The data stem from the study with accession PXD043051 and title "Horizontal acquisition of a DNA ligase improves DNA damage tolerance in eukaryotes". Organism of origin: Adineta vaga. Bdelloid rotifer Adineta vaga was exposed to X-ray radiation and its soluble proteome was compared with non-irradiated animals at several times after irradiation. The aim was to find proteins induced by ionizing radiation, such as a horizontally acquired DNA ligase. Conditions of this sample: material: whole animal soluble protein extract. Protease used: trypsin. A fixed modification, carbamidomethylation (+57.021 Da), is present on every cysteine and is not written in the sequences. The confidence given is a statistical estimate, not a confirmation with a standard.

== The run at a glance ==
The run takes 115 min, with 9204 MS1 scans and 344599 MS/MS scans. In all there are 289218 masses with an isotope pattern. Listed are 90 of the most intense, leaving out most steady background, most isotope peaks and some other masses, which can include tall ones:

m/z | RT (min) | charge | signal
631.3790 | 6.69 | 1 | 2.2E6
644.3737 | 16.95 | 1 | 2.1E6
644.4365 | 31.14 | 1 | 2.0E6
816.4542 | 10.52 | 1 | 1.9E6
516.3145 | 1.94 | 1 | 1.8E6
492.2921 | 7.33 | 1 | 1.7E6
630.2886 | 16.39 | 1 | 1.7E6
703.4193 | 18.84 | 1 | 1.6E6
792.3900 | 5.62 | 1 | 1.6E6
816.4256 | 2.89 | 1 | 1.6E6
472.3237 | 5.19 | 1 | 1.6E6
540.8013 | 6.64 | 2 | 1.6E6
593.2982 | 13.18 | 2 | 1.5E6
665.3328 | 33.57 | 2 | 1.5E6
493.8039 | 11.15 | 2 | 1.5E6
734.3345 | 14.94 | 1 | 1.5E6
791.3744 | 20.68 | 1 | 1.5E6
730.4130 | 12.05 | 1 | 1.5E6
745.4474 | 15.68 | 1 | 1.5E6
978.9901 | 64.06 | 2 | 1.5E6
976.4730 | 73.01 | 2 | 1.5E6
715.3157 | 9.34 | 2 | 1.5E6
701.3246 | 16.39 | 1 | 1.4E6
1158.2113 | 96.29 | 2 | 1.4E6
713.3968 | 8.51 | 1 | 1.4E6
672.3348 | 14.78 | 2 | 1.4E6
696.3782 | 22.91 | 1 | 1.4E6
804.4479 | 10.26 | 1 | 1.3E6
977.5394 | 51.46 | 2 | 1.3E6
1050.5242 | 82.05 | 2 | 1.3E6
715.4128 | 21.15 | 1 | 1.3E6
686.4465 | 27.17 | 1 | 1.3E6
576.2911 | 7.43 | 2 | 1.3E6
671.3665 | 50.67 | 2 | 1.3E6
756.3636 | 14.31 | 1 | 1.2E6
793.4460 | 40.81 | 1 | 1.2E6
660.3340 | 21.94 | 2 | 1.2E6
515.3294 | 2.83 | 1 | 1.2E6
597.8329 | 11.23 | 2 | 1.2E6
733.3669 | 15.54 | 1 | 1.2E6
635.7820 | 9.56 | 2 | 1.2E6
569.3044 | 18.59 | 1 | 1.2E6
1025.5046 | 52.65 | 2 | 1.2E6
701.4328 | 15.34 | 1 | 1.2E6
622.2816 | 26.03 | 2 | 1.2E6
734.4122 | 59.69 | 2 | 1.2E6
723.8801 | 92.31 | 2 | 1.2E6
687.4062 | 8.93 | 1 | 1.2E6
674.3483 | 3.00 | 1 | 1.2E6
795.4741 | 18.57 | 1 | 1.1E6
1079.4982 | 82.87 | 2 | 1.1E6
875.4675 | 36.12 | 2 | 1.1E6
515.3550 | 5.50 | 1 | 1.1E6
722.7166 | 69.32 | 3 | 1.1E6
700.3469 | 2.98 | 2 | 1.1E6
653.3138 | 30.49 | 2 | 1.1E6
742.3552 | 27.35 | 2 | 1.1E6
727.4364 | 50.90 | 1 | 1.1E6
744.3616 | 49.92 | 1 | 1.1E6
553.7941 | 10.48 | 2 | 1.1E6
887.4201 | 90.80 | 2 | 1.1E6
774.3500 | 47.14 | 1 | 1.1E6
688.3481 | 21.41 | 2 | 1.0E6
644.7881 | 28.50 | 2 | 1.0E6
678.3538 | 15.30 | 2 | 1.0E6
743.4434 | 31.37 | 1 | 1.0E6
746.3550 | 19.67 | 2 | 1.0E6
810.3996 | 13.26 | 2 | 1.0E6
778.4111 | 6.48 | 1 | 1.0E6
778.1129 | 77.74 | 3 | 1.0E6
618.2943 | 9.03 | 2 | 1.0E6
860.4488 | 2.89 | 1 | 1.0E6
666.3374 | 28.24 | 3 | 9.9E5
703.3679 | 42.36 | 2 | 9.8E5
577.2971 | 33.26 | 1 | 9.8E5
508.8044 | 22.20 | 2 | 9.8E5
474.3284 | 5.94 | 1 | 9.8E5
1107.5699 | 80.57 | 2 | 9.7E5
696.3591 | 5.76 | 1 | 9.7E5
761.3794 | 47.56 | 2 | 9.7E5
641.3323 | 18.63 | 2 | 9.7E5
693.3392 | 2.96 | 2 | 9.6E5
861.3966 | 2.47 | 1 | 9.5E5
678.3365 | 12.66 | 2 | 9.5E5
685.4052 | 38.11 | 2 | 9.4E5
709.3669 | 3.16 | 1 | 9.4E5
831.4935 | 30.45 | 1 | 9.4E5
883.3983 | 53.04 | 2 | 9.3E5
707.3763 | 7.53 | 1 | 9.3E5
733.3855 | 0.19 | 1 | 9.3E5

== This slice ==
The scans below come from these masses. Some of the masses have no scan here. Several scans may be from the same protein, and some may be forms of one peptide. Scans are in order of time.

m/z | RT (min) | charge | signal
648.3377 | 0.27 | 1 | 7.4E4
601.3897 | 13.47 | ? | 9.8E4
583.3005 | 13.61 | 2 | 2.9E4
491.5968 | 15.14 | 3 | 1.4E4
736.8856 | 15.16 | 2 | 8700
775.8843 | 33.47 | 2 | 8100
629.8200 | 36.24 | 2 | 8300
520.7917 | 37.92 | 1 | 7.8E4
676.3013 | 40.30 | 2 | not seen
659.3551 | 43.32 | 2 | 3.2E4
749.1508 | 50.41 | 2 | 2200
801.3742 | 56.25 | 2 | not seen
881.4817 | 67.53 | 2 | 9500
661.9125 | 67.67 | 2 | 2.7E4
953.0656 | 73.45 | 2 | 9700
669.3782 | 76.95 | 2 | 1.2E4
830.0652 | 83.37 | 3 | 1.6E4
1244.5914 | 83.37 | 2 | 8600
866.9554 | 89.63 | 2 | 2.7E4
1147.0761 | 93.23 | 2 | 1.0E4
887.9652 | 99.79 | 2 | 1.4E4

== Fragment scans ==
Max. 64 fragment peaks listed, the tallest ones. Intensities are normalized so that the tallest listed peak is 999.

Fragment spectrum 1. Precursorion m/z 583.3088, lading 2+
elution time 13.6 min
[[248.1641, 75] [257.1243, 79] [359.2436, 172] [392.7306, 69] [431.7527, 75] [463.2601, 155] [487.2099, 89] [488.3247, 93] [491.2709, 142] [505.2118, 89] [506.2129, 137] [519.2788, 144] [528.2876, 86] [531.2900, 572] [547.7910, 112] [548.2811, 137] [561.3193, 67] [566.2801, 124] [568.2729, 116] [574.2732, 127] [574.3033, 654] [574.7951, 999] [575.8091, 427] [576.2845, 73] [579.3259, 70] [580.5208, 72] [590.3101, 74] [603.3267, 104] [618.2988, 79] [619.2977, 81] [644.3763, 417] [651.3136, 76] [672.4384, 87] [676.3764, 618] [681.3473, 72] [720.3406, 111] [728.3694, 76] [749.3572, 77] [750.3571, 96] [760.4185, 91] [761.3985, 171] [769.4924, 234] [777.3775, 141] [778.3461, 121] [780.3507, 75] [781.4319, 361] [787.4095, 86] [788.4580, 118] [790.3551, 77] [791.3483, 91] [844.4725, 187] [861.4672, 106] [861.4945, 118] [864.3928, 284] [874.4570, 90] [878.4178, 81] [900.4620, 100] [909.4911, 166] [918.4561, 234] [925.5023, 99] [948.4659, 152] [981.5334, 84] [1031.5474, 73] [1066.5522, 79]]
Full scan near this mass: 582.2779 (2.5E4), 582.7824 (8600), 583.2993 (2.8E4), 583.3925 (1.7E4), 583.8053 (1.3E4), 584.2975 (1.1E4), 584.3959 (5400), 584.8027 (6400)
Candidates, best first: {"QGAQHIGDALR": "85%", "QGAQHLGDALR": "15%"}
Mass alone cannot separate the I and L versions.
From: Leucine rich repeat containing protein (D4NWE0, Adineta vaga)
Ion assignments under the best match: 574.80 = precursor-NH3^2 | 574.30 = precursor-H2O^2 | 531.29 = y5 | 644.38 = y6 | 781.43 = y7 | 359.24 = y3 | 909.49 = y8 | 519.28 = y10^2 | 505.21 = b5-NH3 | 878.42 = b9 | 257.12 = b3 | 618.30 = b6-NH3 | 790.36 = b8-NH3

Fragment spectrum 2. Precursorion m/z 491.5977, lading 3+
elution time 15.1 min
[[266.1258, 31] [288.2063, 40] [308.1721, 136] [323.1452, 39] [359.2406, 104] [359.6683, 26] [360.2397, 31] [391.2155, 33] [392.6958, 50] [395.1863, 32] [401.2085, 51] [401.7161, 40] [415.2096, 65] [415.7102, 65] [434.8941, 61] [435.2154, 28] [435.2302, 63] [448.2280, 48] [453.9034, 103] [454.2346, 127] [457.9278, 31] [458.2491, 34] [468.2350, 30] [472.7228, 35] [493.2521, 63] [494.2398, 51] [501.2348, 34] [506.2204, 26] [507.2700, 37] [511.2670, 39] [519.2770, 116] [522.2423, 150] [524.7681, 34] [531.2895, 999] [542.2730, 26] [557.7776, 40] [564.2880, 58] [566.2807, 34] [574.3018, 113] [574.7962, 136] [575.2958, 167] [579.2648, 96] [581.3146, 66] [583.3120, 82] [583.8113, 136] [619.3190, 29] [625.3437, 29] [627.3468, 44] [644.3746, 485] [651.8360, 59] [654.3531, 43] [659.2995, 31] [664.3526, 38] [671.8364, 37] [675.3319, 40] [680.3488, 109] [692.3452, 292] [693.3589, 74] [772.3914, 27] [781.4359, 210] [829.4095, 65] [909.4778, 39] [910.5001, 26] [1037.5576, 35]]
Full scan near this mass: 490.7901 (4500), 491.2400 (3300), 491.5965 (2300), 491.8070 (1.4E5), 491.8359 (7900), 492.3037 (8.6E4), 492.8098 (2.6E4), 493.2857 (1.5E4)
Against scan 1, the neutral mass is about 307.17 Da heavier. Recurring here: scan 1's y3, y5, y6, y7, y8 and y10^2. Shifted by that mass: scan 1's b3 to 564.29 (b6 here).
Candidates, best first: {"IGHQGAQHIGDALR": "99%"}
From: Leucine rich repeat containing protein (D4NWE0, Adineta vaga)
Ion assignments: 531.29 = y5 | 644.37 = y6 | 692.35 = b7 | 781.44 = y7 | 575.30 = y11-NH3^2 isotope | 574.80 = y11-NH3^2 | 308.17 = b3 | 454.23 = y13^3 isotope | 519.28 = y10^2 | 574.30 = y11-H2O^2 | 680.35 = y13^2 | 359.24 = y3 | 453.90 = y13^3 | 583.31 = y11^2 | 829.41 = b8 | 415.21 = b8^2 | 415.71 = b8^2 isotope | 435.23 = y12^3 isotope | 493.25 = b5 | 434.89 = y12^3 | 651.84 = y12^2 | 564.29 = b6 | 627.35 = y6-NH3 | 288.21 = y2 | 557.78 = b11^2 | 675.33 = b7-NH3 | 323.15 = int GHQ | 909.48 = y8 | 664.35 = a7 | 671.84 = y13-NH3^2 | 1037.56 = y10 | 391.22 = y7^2 | 266.13 = int HQ

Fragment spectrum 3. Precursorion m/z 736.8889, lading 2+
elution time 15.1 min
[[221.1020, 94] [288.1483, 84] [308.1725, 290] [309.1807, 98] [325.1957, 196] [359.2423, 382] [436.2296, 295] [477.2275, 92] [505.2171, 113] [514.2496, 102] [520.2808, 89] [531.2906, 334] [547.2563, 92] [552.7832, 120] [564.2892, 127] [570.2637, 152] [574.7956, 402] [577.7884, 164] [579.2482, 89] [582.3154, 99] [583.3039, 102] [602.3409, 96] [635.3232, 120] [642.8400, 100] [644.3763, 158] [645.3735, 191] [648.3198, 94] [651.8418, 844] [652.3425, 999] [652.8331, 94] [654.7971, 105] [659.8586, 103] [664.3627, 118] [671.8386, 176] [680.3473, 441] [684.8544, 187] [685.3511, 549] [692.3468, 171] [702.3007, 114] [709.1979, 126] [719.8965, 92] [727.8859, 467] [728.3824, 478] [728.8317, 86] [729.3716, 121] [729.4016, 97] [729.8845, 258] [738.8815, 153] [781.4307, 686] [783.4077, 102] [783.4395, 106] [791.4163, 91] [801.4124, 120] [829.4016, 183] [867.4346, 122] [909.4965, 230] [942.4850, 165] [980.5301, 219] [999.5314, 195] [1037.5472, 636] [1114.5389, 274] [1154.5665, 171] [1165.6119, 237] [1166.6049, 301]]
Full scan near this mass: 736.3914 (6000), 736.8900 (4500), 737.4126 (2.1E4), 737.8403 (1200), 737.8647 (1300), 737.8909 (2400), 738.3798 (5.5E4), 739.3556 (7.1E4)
The same neutral mass as scan 2, at another charge and at about the same time. The peaks in common include that scan's y5, y6, y7, y8, y10, y11^2, y12^2 and y13^2.
Candidates, best first: {"IGHQGAQHIGDALR": "99%"}
From: Leucine rich repeat containing protein (D4NWE0, Adineta vaga)
Ion assignments: 652.34 = y12^2 isotope | 651.84 = y12^2 | 781.43 = y7 | 1037.55 = y10 | 728.38 = precursor-NH3^2 | 727.89 = precursor-H2O^2 | 680.35 = y13^2 | 574.80 = y11-NH3^2 | 359.24 = y3 | 531.29 = y5 | 436.23 = b4 | 308.17 = b3 | 1114.54 = b11 | 1165.61 = y11 | 909.50 = y8 | 980.53 = y9 | 999.53 = b10 | 829.40 = b8 | 671.84 = y13-NH3^2 | 692.35 = b7 | 942.49 = b9 | 644.38 = y6 | 564.29 = b6 | 801.41 = a8 | 583.30 = y11^2 | 642.84 = y12-H2O^2 | 547.26 = b6-NH3

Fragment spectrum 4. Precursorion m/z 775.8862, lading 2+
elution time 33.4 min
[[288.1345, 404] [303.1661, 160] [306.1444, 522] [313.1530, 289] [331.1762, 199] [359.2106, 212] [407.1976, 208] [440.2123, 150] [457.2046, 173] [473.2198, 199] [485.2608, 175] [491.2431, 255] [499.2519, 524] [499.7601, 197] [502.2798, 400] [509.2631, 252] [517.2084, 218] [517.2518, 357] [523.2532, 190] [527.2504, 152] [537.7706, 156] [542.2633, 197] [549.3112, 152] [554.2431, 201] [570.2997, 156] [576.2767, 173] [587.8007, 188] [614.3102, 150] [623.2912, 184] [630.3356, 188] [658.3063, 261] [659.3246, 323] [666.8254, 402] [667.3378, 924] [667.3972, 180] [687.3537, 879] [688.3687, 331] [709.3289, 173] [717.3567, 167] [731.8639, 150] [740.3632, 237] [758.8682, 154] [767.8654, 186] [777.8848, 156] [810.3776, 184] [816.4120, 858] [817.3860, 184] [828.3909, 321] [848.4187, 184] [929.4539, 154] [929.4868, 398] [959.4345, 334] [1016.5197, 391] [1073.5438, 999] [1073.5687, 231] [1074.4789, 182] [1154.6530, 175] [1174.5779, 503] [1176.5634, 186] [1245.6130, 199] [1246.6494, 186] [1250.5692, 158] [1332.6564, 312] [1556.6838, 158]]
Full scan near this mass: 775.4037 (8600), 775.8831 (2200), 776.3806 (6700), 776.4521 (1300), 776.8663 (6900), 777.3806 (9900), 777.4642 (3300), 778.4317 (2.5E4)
Candidates, best first: no peptide assigned

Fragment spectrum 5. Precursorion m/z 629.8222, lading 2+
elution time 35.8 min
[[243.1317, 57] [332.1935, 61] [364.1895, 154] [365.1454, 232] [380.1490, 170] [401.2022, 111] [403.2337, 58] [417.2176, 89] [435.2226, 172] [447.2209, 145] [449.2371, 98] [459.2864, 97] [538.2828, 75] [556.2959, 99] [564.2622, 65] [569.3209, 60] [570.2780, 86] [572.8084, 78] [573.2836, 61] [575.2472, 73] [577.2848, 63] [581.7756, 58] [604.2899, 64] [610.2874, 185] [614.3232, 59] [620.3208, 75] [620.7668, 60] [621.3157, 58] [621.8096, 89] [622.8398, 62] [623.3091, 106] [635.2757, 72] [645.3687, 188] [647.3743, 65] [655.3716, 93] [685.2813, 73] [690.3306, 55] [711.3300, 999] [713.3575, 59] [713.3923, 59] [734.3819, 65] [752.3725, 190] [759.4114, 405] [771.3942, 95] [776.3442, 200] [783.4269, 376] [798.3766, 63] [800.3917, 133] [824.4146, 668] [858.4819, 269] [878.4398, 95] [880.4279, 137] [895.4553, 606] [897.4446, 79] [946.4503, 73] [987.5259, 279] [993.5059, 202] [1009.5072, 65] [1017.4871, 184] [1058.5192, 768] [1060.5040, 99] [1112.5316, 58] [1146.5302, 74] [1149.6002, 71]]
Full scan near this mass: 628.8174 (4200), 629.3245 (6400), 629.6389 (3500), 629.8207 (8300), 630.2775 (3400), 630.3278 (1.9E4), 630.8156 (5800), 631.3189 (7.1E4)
Candidates, best first: {"TVYAITYDANK": "99%"}
From: peptidylamidoglycolate lyase (JYZ213_LOCUS22361, A0A814QGR5, Adineta steineri)
Ion assignments: 711.33 = y6 | 1058.52 = y9 | 824.41 = y7 | 895.46 = y8 | 610.29 = y5 | 435.22 = b4 | 380.15 = int TYD | 364.19 = b3 | 447.22 = y4 | 878.44 = y8-NH3 | 417.22 = b4-H2O | 332.19 = y3 | 621.32 = precursor-NH3^2 | 1112.53 = b10

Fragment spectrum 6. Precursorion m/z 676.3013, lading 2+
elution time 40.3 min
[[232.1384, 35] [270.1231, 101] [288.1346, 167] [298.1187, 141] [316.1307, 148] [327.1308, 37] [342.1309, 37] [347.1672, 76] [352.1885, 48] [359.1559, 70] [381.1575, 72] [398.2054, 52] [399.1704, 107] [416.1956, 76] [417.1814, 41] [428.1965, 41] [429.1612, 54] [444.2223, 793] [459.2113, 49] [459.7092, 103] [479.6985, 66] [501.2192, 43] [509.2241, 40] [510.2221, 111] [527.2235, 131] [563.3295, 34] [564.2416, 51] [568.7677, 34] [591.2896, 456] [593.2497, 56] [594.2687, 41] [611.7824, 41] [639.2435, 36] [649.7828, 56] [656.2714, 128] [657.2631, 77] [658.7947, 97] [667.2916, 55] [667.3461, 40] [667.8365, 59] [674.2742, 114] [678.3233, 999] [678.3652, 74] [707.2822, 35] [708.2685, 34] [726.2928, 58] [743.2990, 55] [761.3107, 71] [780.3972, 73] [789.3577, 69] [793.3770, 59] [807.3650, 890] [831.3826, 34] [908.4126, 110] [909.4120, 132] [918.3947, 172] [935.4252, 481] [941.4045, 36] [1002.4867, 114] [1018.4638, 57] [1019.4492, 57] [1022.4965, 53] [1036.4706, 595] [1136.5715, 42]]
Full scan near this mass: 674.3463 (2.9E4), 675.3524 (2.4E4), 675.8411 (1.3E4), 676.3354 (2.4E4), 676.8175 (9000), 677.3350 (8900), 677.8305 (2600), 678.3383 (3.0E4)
Candidates, best first: {"EWTQESFPDGR": "99%"}
From: peptidylamidoglycolate lyase (JYZ213_LOCUS22361, A0A814QGR5, Adineta steineri)
Ion assignments: 678.32 = y6 | 807.37 = y7 | 444.22 = y4 | 1036.47 = y9 | 935.43 = y8 | 591.29 = y5 | 918.39 = y8-NH3 | 288.13 = a2 | 316.13 = b2 | 298.12 = b2-H2O | 527.22 = b4-H2O | 656.27 = b5-H2O | 674.27 = b5 | 510.22 = y9-NH3^2 | 399.17 = b3-H2O | 459.71 = y8-NH3^2 | 657.26 = b5-NH3 | 347.17 = y3 | 416.20 = int WTQ | 761.31 = b6 | 359.16 = int TQE | 789.36 = y7-H2O | 1019.45 = y9-NH3 | 1018.46 = y9-H2O | 743.30 = b6-H2O | 667.29 = precursor-H2O^2 | 459.21 = y8-H2O^2 | 611.78 = y10^2 | 417.18 = b3 | 232.14 = y2

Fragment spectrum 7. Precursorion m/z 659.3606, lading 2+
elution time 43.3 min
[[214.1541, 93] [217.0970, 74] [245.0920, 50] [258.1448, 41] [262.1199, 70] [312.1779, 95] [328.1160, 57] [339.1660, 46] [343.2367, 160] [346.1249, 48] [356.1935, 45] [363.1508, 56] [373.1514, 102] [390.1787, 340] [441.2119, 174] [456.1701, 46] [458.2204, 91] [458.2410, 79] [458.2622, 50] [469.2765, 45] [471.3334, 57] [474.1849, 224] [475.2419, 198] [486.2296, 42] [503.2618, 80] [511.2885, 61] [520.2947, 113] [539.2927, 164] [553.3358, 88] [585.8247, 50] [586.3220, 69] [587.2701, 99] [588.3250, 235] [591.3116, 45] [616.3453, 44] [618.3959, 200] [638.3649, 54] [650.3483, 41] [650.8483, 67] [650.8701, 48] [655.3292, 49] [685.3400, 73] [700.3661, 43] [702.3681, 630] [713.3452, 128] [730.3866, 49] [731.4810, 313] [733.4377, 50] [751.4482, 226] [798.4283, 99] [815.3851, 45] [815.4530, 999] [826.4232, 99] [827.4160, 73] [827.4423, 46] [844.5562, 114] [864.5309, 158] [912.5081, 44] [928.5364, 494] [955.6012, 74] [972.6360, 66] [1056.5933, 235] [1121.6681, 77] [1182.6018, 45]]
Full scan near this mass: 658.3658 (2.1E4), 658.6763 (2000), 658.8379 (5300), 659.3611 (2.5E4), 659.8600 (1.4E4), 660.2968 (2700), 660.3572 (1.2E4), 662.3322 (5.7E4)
Candidates, best first: {"FNQILNIYHR": "99%"}
From: Leucine rich repeat containing protein (D4NWE0, Adineta vaga)
Ion assignments: 815.45 = y6 | 702.37 = y5 | 928.54 = y7 | 390.18 = b3 | 1056.59 = y8 | 588.33 = y4 | 475.24 = y3 | 373.15 = b3-NH3 | 798.43 = y6-NH3 | 312.18 = y2 | 503.26 = b4 | 685.34 = y5-NH3 | 262.12 = b2 | 586.32 = y9^2 isotope | 650.85 = precursor-NH3^2 | 245.09 = b2-NH3 | 585.82 = y9^2 | 730.39 = b6 | 469.28 = int NQIL | 356.19 = int NQI | 616.35 = b5 | 486.23 = b4-NH3 | 650.35 = precursor-H2O^2

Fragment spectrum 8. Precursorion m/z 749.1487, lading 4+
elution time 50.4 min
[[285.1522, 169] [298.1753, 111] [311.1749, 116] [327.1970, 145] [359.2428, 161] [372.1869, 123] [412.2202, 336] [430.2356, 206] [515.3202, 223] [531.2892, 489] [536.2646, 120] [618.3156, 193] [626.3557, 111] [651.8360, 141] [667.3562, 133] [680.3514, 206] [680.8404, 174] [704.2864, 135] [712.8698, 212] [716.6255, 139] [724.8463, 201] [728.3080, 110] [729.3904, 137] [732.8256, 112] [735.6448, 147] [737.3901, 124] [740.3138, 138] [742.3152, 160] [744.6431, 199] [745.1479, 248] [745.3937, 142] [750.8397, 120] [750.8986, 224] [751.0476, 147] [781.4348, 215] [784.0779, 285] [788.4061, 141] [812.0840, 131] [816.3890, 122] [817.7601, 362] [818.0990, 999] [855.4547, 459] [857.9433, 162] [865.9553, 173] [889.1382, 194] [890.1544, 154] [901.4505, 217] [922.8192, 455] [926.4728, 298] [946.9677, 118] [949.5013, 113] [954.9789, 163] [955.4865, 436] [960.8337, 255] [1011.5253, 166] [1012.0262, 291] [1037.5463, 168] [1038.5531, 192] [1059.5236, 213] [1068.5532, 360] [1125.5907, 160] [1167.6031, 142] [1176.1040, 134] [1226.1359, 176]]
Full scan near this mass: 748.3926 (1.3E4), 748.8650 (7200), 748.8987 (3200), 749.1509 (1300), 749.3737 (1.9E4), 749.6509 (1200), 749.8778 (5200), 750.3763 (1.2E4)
Candidates, best first: {"INTTLTALDLGYNEIGHQGAQHIGDALR isolated at M+2": "80%", "INTTLTALDLGYN[Deamidated]EIGHQGAQHIGDALR isolated at M+1": "5%", "none of these": "15%"}
The 1 Da shift has two readings: isotope or deamidation.
From: Leucine rich repeat containing protein (D4NWE0, Adineta vaga)
Ion assignments under the best match: 531.29 = y5 | 412.22 = b4-H2O | 926.47 = b9-NH3 | 781.43 = y7 | 430.24 = b4 | 680.35 = y13^2 | 1038.55 = y10 isotope | 1037.55 = y10 | 359.24 = y3 | 651.84 = y12^2 | 311.17 = b3-H2O | 626.36 = b6-H2O

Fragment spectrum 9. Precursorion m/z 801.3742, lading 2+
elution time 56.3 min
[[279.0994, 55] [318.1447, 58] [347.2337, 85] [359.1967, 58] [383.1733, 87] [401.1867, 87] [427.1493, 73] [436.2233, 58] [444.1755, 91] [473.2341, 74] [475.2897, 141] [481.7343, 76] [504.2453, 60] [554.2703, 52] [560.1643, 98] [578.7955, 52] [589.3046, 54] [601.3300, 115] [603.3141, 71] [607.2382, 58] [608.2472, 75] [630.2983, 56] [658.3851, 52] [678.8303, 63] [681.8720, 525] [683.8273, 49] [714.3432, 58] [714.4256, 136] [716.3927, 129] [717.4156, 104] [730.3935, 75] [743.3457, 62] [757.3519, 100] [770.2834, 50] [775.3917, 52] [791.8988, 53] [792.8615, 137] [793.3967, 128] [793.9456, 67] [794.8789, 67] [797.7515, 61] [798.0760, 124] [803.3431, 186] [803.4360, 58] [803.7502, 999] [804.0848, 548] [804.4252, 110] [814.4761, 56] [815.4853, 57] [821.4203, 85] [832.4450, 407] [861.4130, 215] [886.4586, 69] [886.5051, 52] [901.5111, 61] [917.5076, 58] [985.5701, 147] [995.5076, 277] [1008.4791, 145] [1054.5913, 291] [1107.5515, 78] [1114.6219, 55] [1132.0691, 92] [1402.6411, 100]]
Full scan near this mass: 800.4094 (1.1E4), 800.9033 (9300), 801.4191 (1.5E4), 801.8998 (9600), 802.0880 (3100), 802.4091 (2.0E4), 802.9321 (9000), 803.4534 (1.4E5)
Candidates, best first: {"AQEDYYDEIQSLK": "99%"}
From: Uncharacterized protein (EDS130_LOCUS27563, A0A814ZBQ5, Adineta ricciae)
Ion assignments: 832.45 = y7 | 995.51 = y8 | 475.29 = y4 | 792.86 = precursor-NH3^2 | 717.42 = y6 | 1402.64 = y11 | 444.18 = b4 | 347.23 = y3 | 427.15 = b4-NH3 | 607.24 = b5

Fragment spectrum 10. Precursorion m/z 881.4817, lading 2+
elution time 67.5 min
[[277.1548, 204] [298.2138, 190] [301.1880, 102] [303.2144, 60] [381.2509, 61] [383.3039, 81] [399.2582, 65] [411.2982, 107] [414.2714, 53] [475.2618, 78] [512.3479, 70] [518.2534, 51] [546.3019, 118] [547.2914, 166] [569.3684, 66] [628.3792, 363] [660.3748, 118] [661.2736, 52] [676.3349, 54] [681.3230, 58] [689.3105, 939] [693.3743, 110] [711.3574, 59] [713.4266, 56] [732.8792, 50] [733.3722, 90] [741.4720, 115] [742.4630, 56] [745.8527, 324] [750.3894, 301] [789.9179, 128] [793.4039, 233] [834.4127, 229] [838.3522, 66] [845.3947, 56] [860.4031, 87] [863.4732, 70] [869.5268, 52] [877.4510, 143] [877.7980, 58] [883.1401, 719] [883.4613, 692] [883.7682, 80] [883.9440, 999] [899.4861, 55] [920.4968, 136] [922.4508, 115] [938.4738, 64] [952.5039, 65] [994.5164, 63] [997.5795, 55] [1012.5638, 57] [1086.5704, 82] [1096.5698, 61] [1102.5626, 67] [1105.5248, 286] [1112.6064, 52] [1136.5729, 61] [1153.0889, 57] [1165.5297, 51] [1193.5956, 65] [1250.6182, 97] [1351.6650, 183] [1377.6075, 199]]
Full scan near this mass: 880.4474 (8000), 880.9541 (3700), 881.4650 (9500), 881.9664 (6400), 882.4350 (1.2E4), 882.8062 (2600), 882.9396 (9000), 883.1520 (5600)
Candidates, best first: {"IALITGGSEGIGFATAQR": "99%"}
From: 3-ketoacyl-[acyl-carrier-protein] reductase beta subunit (OKA104_LOCUS14346, A0A815FNZ5, Adineta steineri)
Ion assignments: 750.39 = y7 | 298.21 = b3 | 1351.67 = y14 | 920.50 = y9 | 546.30 = y5 | 693.37 = y6 | 411.30 = b4 | 1250.62 = y13 | 733.37 = y7-NH3 | 383.30 = a4 | 475.26 = y4 | 512.35 = b5 | 863.47 = y8 | 569.37 = b6 | 1193.60 = y12 | 1136.57 = y11 | 1012.56 = b11 | 713.43 = b8 | 899.49 = b10 | 676.33 = y14^2 | 732.88 = y15^2

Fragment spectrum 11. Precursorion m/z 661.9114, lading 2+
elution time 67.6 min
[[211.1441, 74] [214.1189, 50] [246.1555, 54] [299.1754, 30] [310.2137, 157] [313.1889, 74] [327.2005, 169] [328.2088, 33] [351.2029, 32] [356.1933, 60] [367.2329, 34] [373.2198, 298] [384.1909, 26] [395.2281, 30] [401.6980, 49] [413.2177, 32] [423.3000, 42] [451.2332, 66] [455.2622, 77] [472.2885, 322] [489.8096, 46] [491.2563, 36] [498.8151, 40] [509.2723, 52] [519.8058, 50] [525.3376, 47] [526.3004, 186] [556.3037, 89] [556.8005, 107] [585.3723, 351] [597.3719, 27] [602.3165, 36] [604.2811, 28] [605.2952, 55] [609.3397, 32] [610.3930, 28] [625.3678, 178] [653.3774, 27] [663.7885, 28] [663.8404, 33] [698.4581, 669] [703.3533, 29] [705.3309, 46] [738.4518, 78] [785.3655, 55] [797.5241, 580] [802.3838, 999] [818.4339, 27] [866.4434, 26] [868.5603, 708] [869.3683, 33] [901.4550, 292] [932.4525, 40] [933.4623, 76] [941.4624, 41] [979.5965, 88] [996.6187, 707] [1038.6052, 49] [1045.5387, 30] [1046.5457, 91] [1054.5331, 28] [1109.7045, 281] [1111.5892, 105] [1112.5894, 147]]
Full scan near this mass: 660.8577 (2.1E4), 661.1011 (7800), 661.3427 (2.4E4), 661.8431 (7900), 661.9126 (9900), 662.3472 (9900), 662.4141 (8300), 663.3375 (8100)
Candidates, best first: {"NVIQAVILVPTR": "99%"}
From: RNA helicase (EDS130_LOCUS4482, A0A813SBC4, Adineta ricciae)
Ion assignments: 868.56 = y8 | 996.62 = y9 | 698.46 = y6 | 797.52 = y7 | 585.37 = y5 | 472.29 = y4 | 373.22 = y3 | 1109.70 = y10 | 526.30 = b5 | 625.37 = b6 | 327.20 = b3 | 310.21 = int LVP | 979.60 = y9-NH3 | 738.45 = b7 | 455.26 = b4 | 313.19 = int IQA | 356.19 = y3-NH3 | 509.27 = b5-NH3 | 214.12 = b2 | 489.81 = y9-H2O^2 | 423.30 = int ILVP | 498.82 = y9^2 | 597.37 = a6

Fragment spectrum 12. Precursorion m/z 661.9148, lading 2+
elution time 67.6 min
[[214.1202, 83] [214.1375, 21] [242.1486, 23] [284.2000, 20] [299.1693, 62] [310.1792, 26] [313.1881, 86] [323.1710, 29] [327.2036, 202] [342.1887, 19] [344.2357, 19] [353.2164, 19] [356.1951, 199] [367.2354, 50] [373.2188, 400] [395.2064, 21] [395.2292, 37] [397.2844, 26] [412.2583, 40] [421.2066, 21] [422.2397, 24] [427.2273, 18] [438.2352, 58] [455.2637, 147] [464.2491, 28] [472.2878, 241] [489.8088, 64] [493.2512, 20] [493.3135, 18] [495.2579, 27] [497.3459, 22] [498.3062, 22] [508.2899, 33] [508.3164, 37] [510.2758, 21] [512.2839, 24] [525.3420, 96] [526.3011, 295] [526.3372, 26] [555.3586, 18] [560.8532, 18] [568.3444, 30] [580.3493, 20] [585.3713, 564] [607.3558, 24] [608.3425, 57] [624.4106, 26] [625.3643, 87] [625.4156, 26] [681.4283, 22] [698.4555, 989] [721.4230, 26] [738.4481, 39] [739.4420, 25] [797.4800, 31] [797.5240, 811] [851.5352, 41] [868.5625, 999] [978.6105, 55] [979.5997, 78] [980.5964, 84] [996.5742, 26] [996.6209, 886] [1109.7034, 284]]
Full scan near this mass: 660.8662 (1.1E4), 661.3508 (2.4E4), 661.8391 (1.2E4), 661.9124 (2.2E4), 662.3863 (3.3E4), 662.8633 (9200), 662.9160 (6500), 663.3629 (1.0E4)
Same precursor as scan 11 and at about the same time. Shared peaks include scan 11's y3, y4, y5, y6, y7, y8, y9 and y10.
Candidates, best first: {"NVIQAVILVPTR": "99%"}
From: RNA helicase (EDS130_LOCUS4482, A0A813SBC4, Adineta ricciae)
Ion assignments: 868.56 = y8 | 698.46 = y6 | 996.62 = y9 | 797.52 = y7 | 585.37 = y5 | 373.22 = y3 | 526.30 = b5 | 1109.70 = y10 | 472.29 = y4 | 327.20 = b3 | 356.20 = y3-NH3 | 455.26 = b4 | 625.36 = b6 | 313.19 = int IQA | 980.60 = y9-NH3 isotope | 214.12 = b2 | 979.60 = y9-NH3 | 489.81 = y9-H2O^2 | 299.17 = int QAV | 438.24 = b4-NH3 | 608.34 = b6-NH3 | 978.61 = y9-H2O | 851.54 = b8 | 412.26 = int VIQA | 738.45 = b7 | 508.29 = b5-H2O | 568.34 = y5-NH3 | 721.42 = b7-NH3 | 310.18 = b3-NH3 | 607.36 = b6-H2O | 242.15 = int IQ | 681.43 = y6-NH3 | 498.31 = a5 | 555.36 = y10^2

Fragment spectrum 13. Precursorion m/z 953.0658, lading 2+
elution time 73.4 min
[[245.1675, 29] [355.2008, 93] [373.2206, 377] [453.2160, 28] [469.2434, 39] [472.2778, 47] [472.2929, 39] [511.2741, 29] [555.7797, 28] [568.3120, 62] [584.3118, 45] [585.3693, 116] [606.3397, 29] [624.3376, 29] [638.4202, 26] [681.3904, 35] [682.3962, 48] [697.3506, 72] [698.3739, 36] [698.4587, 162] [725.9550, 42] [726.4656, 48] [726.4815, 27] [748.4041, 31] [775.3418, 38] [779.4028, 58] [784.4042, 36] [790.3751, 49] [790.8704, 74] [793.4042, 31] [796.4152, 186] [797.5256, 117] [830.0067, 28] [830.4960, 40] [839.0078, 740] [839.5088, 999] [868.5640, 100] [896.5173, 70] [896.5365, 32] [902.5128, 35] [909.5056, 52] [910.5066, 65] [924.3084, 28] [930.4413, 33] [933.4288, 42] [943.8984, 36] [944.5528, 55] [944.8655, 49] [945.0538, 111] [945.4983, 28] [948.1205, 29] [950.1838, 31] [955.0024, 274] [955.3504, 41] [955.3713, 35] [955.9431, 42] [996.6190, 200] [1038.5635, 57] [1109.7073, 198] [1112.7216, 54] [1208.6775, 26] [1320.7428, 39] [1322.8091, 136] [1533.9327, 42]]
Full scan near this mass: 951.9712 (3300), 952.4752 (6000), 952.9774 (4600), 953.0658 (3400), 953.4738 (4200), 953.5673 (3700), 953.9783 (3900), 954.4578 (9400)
Candidates, best first: no peptide assigned

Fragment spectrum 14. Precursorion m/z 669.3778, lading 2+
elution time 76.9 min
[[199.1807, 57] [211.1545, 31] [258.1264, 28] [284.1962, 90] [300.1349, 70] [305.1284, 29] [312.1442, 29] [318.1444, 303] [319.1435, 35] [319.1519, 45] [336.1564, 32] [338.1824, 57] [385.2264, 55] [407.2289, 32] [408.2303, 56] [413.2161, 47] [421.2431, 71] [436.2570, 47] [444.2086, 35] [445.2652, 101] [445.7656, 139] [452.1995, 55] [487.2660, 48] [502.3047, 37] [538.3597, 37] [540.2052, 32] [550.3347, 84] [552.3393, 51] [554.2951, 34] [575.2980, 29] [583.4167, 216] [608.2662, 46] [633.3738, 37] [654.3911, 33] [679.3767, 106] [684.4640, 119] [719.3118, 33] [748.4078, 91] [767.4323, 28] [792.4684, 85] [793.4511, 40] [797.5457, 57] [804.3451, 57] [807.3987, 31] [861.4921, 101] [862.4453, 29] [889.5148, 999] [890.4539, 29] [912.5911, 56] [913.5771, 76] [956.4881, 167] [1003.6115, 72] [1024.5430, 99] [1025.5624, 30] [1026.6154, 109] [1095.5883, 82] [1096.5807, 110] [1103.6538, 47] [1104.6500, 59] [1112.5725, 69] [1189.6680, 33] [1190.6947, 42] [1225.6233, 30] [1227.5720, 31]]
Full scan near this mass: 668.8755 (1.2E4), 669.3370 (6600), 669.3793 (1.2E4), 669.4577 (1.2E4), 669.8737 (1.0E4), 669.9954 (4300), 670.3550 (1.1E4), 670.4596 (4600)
Candidates, best first: {"FSTLPIELVYR": "95%"}
From: Leucine rich repeat containing protein (D4NWE0, Adineta vaga)
Ion assignments: 889.51 = y7 | 318.14 = b3-H2O | 679.38 = y5 | 445.27 = y7^2 | 792.47 = y6 | 550.33 = y4 | 1104.65 = y9 isotope | 338.18 = y2 | 552.34 = int PIELV | 436.26 = y7-H2O^2 | 1103.65 = y9 | 1190.69 = y10 | 336.16 = b3

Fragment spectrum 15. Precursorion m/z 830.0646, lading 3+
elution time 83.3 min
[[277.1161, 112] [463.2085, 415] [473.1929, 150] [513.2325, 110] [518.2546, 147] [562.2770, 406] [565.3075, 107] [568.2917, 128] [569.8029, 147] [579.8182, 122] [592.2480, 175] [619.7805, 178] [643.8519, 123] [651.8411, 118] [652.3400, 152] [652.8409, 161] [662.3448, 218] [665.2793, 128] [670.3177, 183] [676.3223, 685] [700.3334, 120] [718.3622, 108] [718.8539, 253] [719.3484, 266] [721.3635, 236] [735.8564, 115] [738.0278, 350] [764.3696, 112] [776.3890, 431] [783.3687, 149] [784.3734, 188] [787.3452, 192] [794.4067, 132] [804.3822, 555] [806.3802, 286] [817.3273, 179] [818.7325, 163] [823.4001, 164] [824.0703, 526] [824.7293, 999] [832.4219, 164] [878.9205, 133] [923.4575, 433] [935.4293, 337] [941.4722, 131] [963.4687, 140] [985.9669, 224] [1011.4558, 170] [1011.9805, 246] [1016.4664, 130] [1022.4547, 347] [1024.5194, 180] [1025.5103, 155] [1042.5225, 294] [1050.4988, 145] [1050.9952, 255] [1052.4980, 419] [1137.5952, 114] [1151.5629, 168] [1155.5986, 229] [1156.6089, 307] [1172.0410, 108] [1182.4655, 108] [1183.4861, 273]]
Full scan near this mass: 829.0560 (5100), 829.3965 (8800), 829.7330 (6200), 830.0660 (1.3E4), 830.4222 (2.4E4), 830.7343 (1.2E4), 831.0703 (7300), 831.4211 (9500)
Candidates, best first: {"ILDHLSDFTLFFSM[Oxidation]QNVCQR isolated at M+1": "90%"}
From: Leucine rich repeat containing protein (D4NWE0, Adineta vaga)
Ion assignments: 676.32 = y5 | 804.38 = y6 | 923.46 = b8-H2O | 776.39 = b7-H2O | 463.21 = y3 | 562.28 = y4 | 1156.61 = b10 isotope | 1042.52 = b9 | 1155.60 = b10 | 787.35 = y6-NH3 | 1024.52 = b9-H2O | 652.84 = b11^2 2nd isotope | 652.34 = b11^2 isotope | 963.47 = b16^2 | 794.41 = b7 | 941.47 = b8 | 651.84 = b11^2 | 1137.60 = b10-H2O

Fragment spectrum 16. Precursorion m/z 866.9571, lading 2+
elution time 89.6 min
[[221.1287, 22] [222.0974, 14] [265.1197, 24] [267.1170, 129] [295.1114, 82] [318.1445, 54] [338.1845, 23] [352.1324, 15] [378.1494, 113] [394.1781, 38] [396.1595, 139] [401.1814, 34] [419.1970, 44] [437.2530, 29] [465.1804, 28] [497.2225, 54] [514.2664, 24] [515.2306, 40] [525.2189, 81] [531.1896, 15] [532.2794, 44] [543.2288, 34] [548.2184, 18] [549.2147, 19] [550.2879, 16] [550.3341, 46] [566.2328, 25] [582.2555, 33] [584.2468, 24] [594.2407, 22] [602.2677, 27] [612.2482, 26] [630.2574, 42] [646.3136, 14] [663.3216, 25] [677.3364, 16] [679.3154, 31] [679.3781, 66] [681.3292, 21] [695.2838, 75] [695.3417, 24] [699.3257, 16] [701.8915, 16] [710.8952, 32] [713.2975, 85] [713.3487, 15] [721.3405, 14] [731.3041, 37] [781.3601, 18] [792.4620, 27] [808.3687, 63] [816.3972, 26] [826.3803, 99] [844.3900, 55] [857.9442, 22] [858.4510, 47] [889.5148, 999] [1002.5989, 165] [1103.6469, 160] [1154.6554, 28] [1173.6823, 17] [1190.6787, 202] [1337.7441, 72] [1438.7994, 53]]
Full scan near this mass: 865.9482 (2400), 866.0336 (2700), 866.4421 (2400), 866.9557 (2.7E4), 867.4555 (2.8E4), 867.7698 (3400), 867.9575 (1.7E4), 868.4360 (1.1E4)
Against scan 14, the neutral mass is about 395.16 Da heavier. The peaks in common include that scan's y2, y4, y5, y6, y7, y9 and y10. Shifted by that mass: scan 14's b3 to 731.30 (b6 here).
Candidates, best first: {"MYTFSTLPIELVYR": "99%"}
From: Leucine rich repeat containing protein (D4NWE0, Adineta vaga)
Ion assignments: 889.51 = y7 | 1190.68 = y10 | 1002.60 = y8 | 1103.65 = y9 | 396.16 = b3 | 267.12 = a2 | 378.15 = b3-H2O | 826.38 = b7-H2O | 713.30 = b6-H2O | 295.11 = b2 | 525.22 = b4-H2O | 1337.74 = y11 | 679.38 = y5 | 844.39 = b7 | 1438.80 = y12 | 858.45 = precursor-NH3^2 | 550.33 = y4 | 630.26 = b5 | 515.23 = a4 | 731.30 = b6 | 543.23 = b4 | 710.90 = y12-H2O^2 | 437.25 = y3 | 792.46 = y6 | 602.27 = a5 | 612.25 = b5-H2O | 816.40 = a7 | 265.12 = int YT | 338.18 = y2 | 857.94 = precursor-H2O^2

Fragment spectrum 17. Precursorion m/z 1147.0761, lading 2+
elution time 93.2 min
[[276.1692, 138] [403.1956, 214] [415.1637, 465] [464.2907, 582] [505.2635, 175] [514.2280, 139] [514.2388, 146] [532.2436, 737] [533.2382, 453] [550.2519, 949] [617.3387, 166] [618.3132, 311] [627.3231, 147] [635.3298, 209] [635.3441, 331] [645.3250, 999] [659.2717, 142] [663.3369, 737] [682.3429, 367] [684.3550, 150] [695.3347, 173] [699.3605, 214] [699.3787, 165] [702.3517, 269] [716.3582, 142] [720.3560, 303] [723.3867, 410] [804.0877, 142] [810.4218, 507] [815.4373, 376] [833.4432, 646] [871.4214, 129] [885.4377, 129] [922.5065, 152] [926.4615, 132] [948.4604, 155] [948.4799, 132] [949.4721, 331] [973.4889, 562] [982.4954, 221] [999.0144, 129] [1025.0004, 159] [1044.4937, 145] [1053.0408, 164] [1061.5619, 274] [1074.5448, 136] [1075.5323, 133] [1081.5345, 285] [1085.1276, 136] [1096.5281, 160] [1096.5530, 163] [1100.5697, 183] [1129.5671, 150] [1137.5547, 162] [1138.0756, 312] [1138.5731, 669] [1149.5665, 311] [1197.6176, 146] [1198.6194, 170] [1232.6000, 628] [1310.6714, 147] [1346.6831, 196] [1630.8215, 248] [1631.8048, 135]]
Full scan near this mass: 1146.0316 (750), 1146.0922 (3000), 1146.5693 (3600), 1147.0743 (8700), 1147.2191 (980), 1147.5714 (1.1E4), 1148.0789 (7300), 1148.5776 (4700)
Candidates, best first: unknown

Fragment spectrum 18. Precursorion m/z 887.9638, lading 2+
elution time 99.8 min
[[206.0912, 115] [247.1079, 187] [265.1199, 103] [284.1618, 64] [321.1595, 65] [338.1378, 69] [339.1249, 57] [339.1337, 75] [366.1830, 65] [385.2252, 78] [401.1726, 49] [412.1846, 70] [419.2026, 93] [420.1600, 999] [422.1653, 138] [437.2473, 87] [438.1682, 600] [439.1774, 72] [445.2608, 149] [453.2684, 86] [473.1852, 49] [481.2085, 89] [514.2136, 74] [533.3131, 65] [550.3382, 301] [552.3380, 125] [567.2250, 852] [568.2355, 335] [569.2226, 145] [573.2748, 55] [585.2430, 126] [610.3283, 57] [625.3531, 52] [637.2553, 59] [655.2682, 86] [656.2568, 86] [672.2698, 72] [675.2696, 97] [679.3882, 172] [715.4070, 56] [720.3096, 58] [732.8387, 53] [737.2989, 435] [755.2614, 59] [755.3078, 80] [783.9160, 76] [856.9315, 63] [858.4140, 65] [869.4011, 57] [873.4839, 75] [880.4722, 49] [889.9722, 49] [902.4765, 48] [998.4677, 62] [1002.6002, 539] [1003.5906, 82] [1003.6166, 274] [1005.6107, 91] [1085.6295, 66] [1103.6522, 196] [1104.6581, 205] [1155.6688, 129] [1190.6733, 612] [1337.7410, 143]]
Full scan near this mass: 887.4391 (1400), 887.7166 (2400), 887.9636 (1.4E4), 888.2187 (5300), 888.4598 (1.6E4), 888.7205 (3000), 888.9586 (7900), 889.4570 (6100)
Relative to scan 16, the neutral mass is about 42.01 Da heavier. Shared peaks include that scan's y3, y4, y5, y8, y9, y10 and y11. Shifted by that mass: scan 16's b3 to 438.17, b4 to 585.24, b5 to 672.27.
Candidates, best first: {"[Acetyl]-MYTFSTLPIELVYR": "99%"}
From: Leucine rich repeat containing protein (D4NWE0, Adineta vaga)
Ion assignments: 420.16 = b3-H2O | 567.23 = b4-H2O | 1190.67 = y10 | 438.17 = b3 | 1002.60 = y8 | 550.34 = y4 | 1104.66 = y9 isotope | 1103.65 = y9 | 247.11 = int YT-H2O | 679.39 = y5 | 445.26 = y7^2 | 1337.74 = y11 | 585.24 = b4 | 552.34 = int PIELV | 265.12 = int YT | 437.25 = y3 | 453.27 = int LPIE | 755.31 = b6-H2O | 672.27 = b5 | 412.18 = int YTF | 1085.63 = y9-H2O | 321.16 = y2-NH3 | 533.31 = y4-NH3 | 715.41 = int PIELVY

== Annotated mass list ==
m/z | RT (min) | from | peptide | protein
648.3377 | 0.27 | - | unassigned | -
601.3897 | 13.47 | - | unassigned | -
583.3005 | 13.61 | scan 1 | QGAQHIGDALR | Leucine rich repeat containing protein (D4NWE0)
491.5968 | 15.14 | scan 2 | IGHQGAQHIGDALR | Leucine rich repeat containing protein (D4NWE0)
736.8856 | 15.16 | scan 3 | IGHQGAQHIGDALR | Leucine rich repeat containing protein (D4NWE0)
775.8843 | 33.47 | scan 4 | unassigned | -
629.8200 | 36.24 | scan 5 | TVYAITYDANK | peptidylamidoglycolate lyase (A0A814QGR5)
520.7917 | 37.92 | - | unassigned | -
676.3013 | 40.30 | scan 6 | EWTQESFPDGR | peptidylamidoglycolate lyase (A0A814QGR5)
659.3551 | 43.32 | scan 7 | FNQILNIYHR | Leucine rich repeat containing protein (D4NWE0)
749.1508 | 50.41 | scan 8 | INTTLTALDLGYNEIGHQGAQHIGDALR isolated at M+2 (uncertain) | Leucine rich repeat containing protein (D4NWE0)
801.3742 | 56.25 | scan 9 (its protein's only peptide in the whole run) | AQEDYYDEIQSLK | Uncharacterized protein (A0A814ZBQ5) (rests on one peptide)
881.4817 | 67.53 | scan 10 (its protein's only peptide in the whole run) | IALITGGSEGIGFATAQR | 3-ketoacyl-[acyl-carrier-protein] reductase beta subunit (A0A815FNZ5) (rests on one peptide)
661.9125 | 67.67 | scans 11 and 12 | NVIQAVILVPTR | RNA helicase (A0A813SBC4)
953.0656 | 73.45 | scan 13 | unassigned | -
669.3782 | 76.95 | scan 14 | FSTLPIELVYR | Leucine rich repeat containing protein (D4NWE0)
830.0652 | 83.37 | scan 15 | ILDHLSDFTLFFSM[Oxidation]QNVCQR isolated at M+1 | Leucine rich repeat containing protein (D4NWE0)
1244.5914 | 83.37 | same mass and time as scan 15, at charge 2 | ILDHLSDFTLFFSM[Oxidation]QNVCQR isolated at M+1 | Leucine rich repeat containing protein (D4NWE0)
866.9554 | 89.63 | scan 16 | MYTFSTLPIELVYR | Leucine rich repeat containing protein (D4NWE0)
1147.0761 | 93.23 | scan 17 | unassigned | -
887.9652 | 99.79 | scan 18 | [Acetyl]-MYTFSTLPIELVYR | Leucine rich repeat containing protein (D4NWE0)

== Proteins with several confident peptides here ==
- Scans 1, 2, 3, 7, 8, 14, 15, 16 and 18: 7 peptides of Leucine rich repeat containing protein (D4NWE0, Adineta vaga). These scans cover residues 1-44 and 160-187 of its 316 residues.
- Scans 5 and 6: 2 peptides of peptidylamidoglycolate lyase (JYZ213_LOCUS22361, A0A814QGR5, Adineta steineri). These scans cover residues 86-96 and 276-286 of its 358 residues.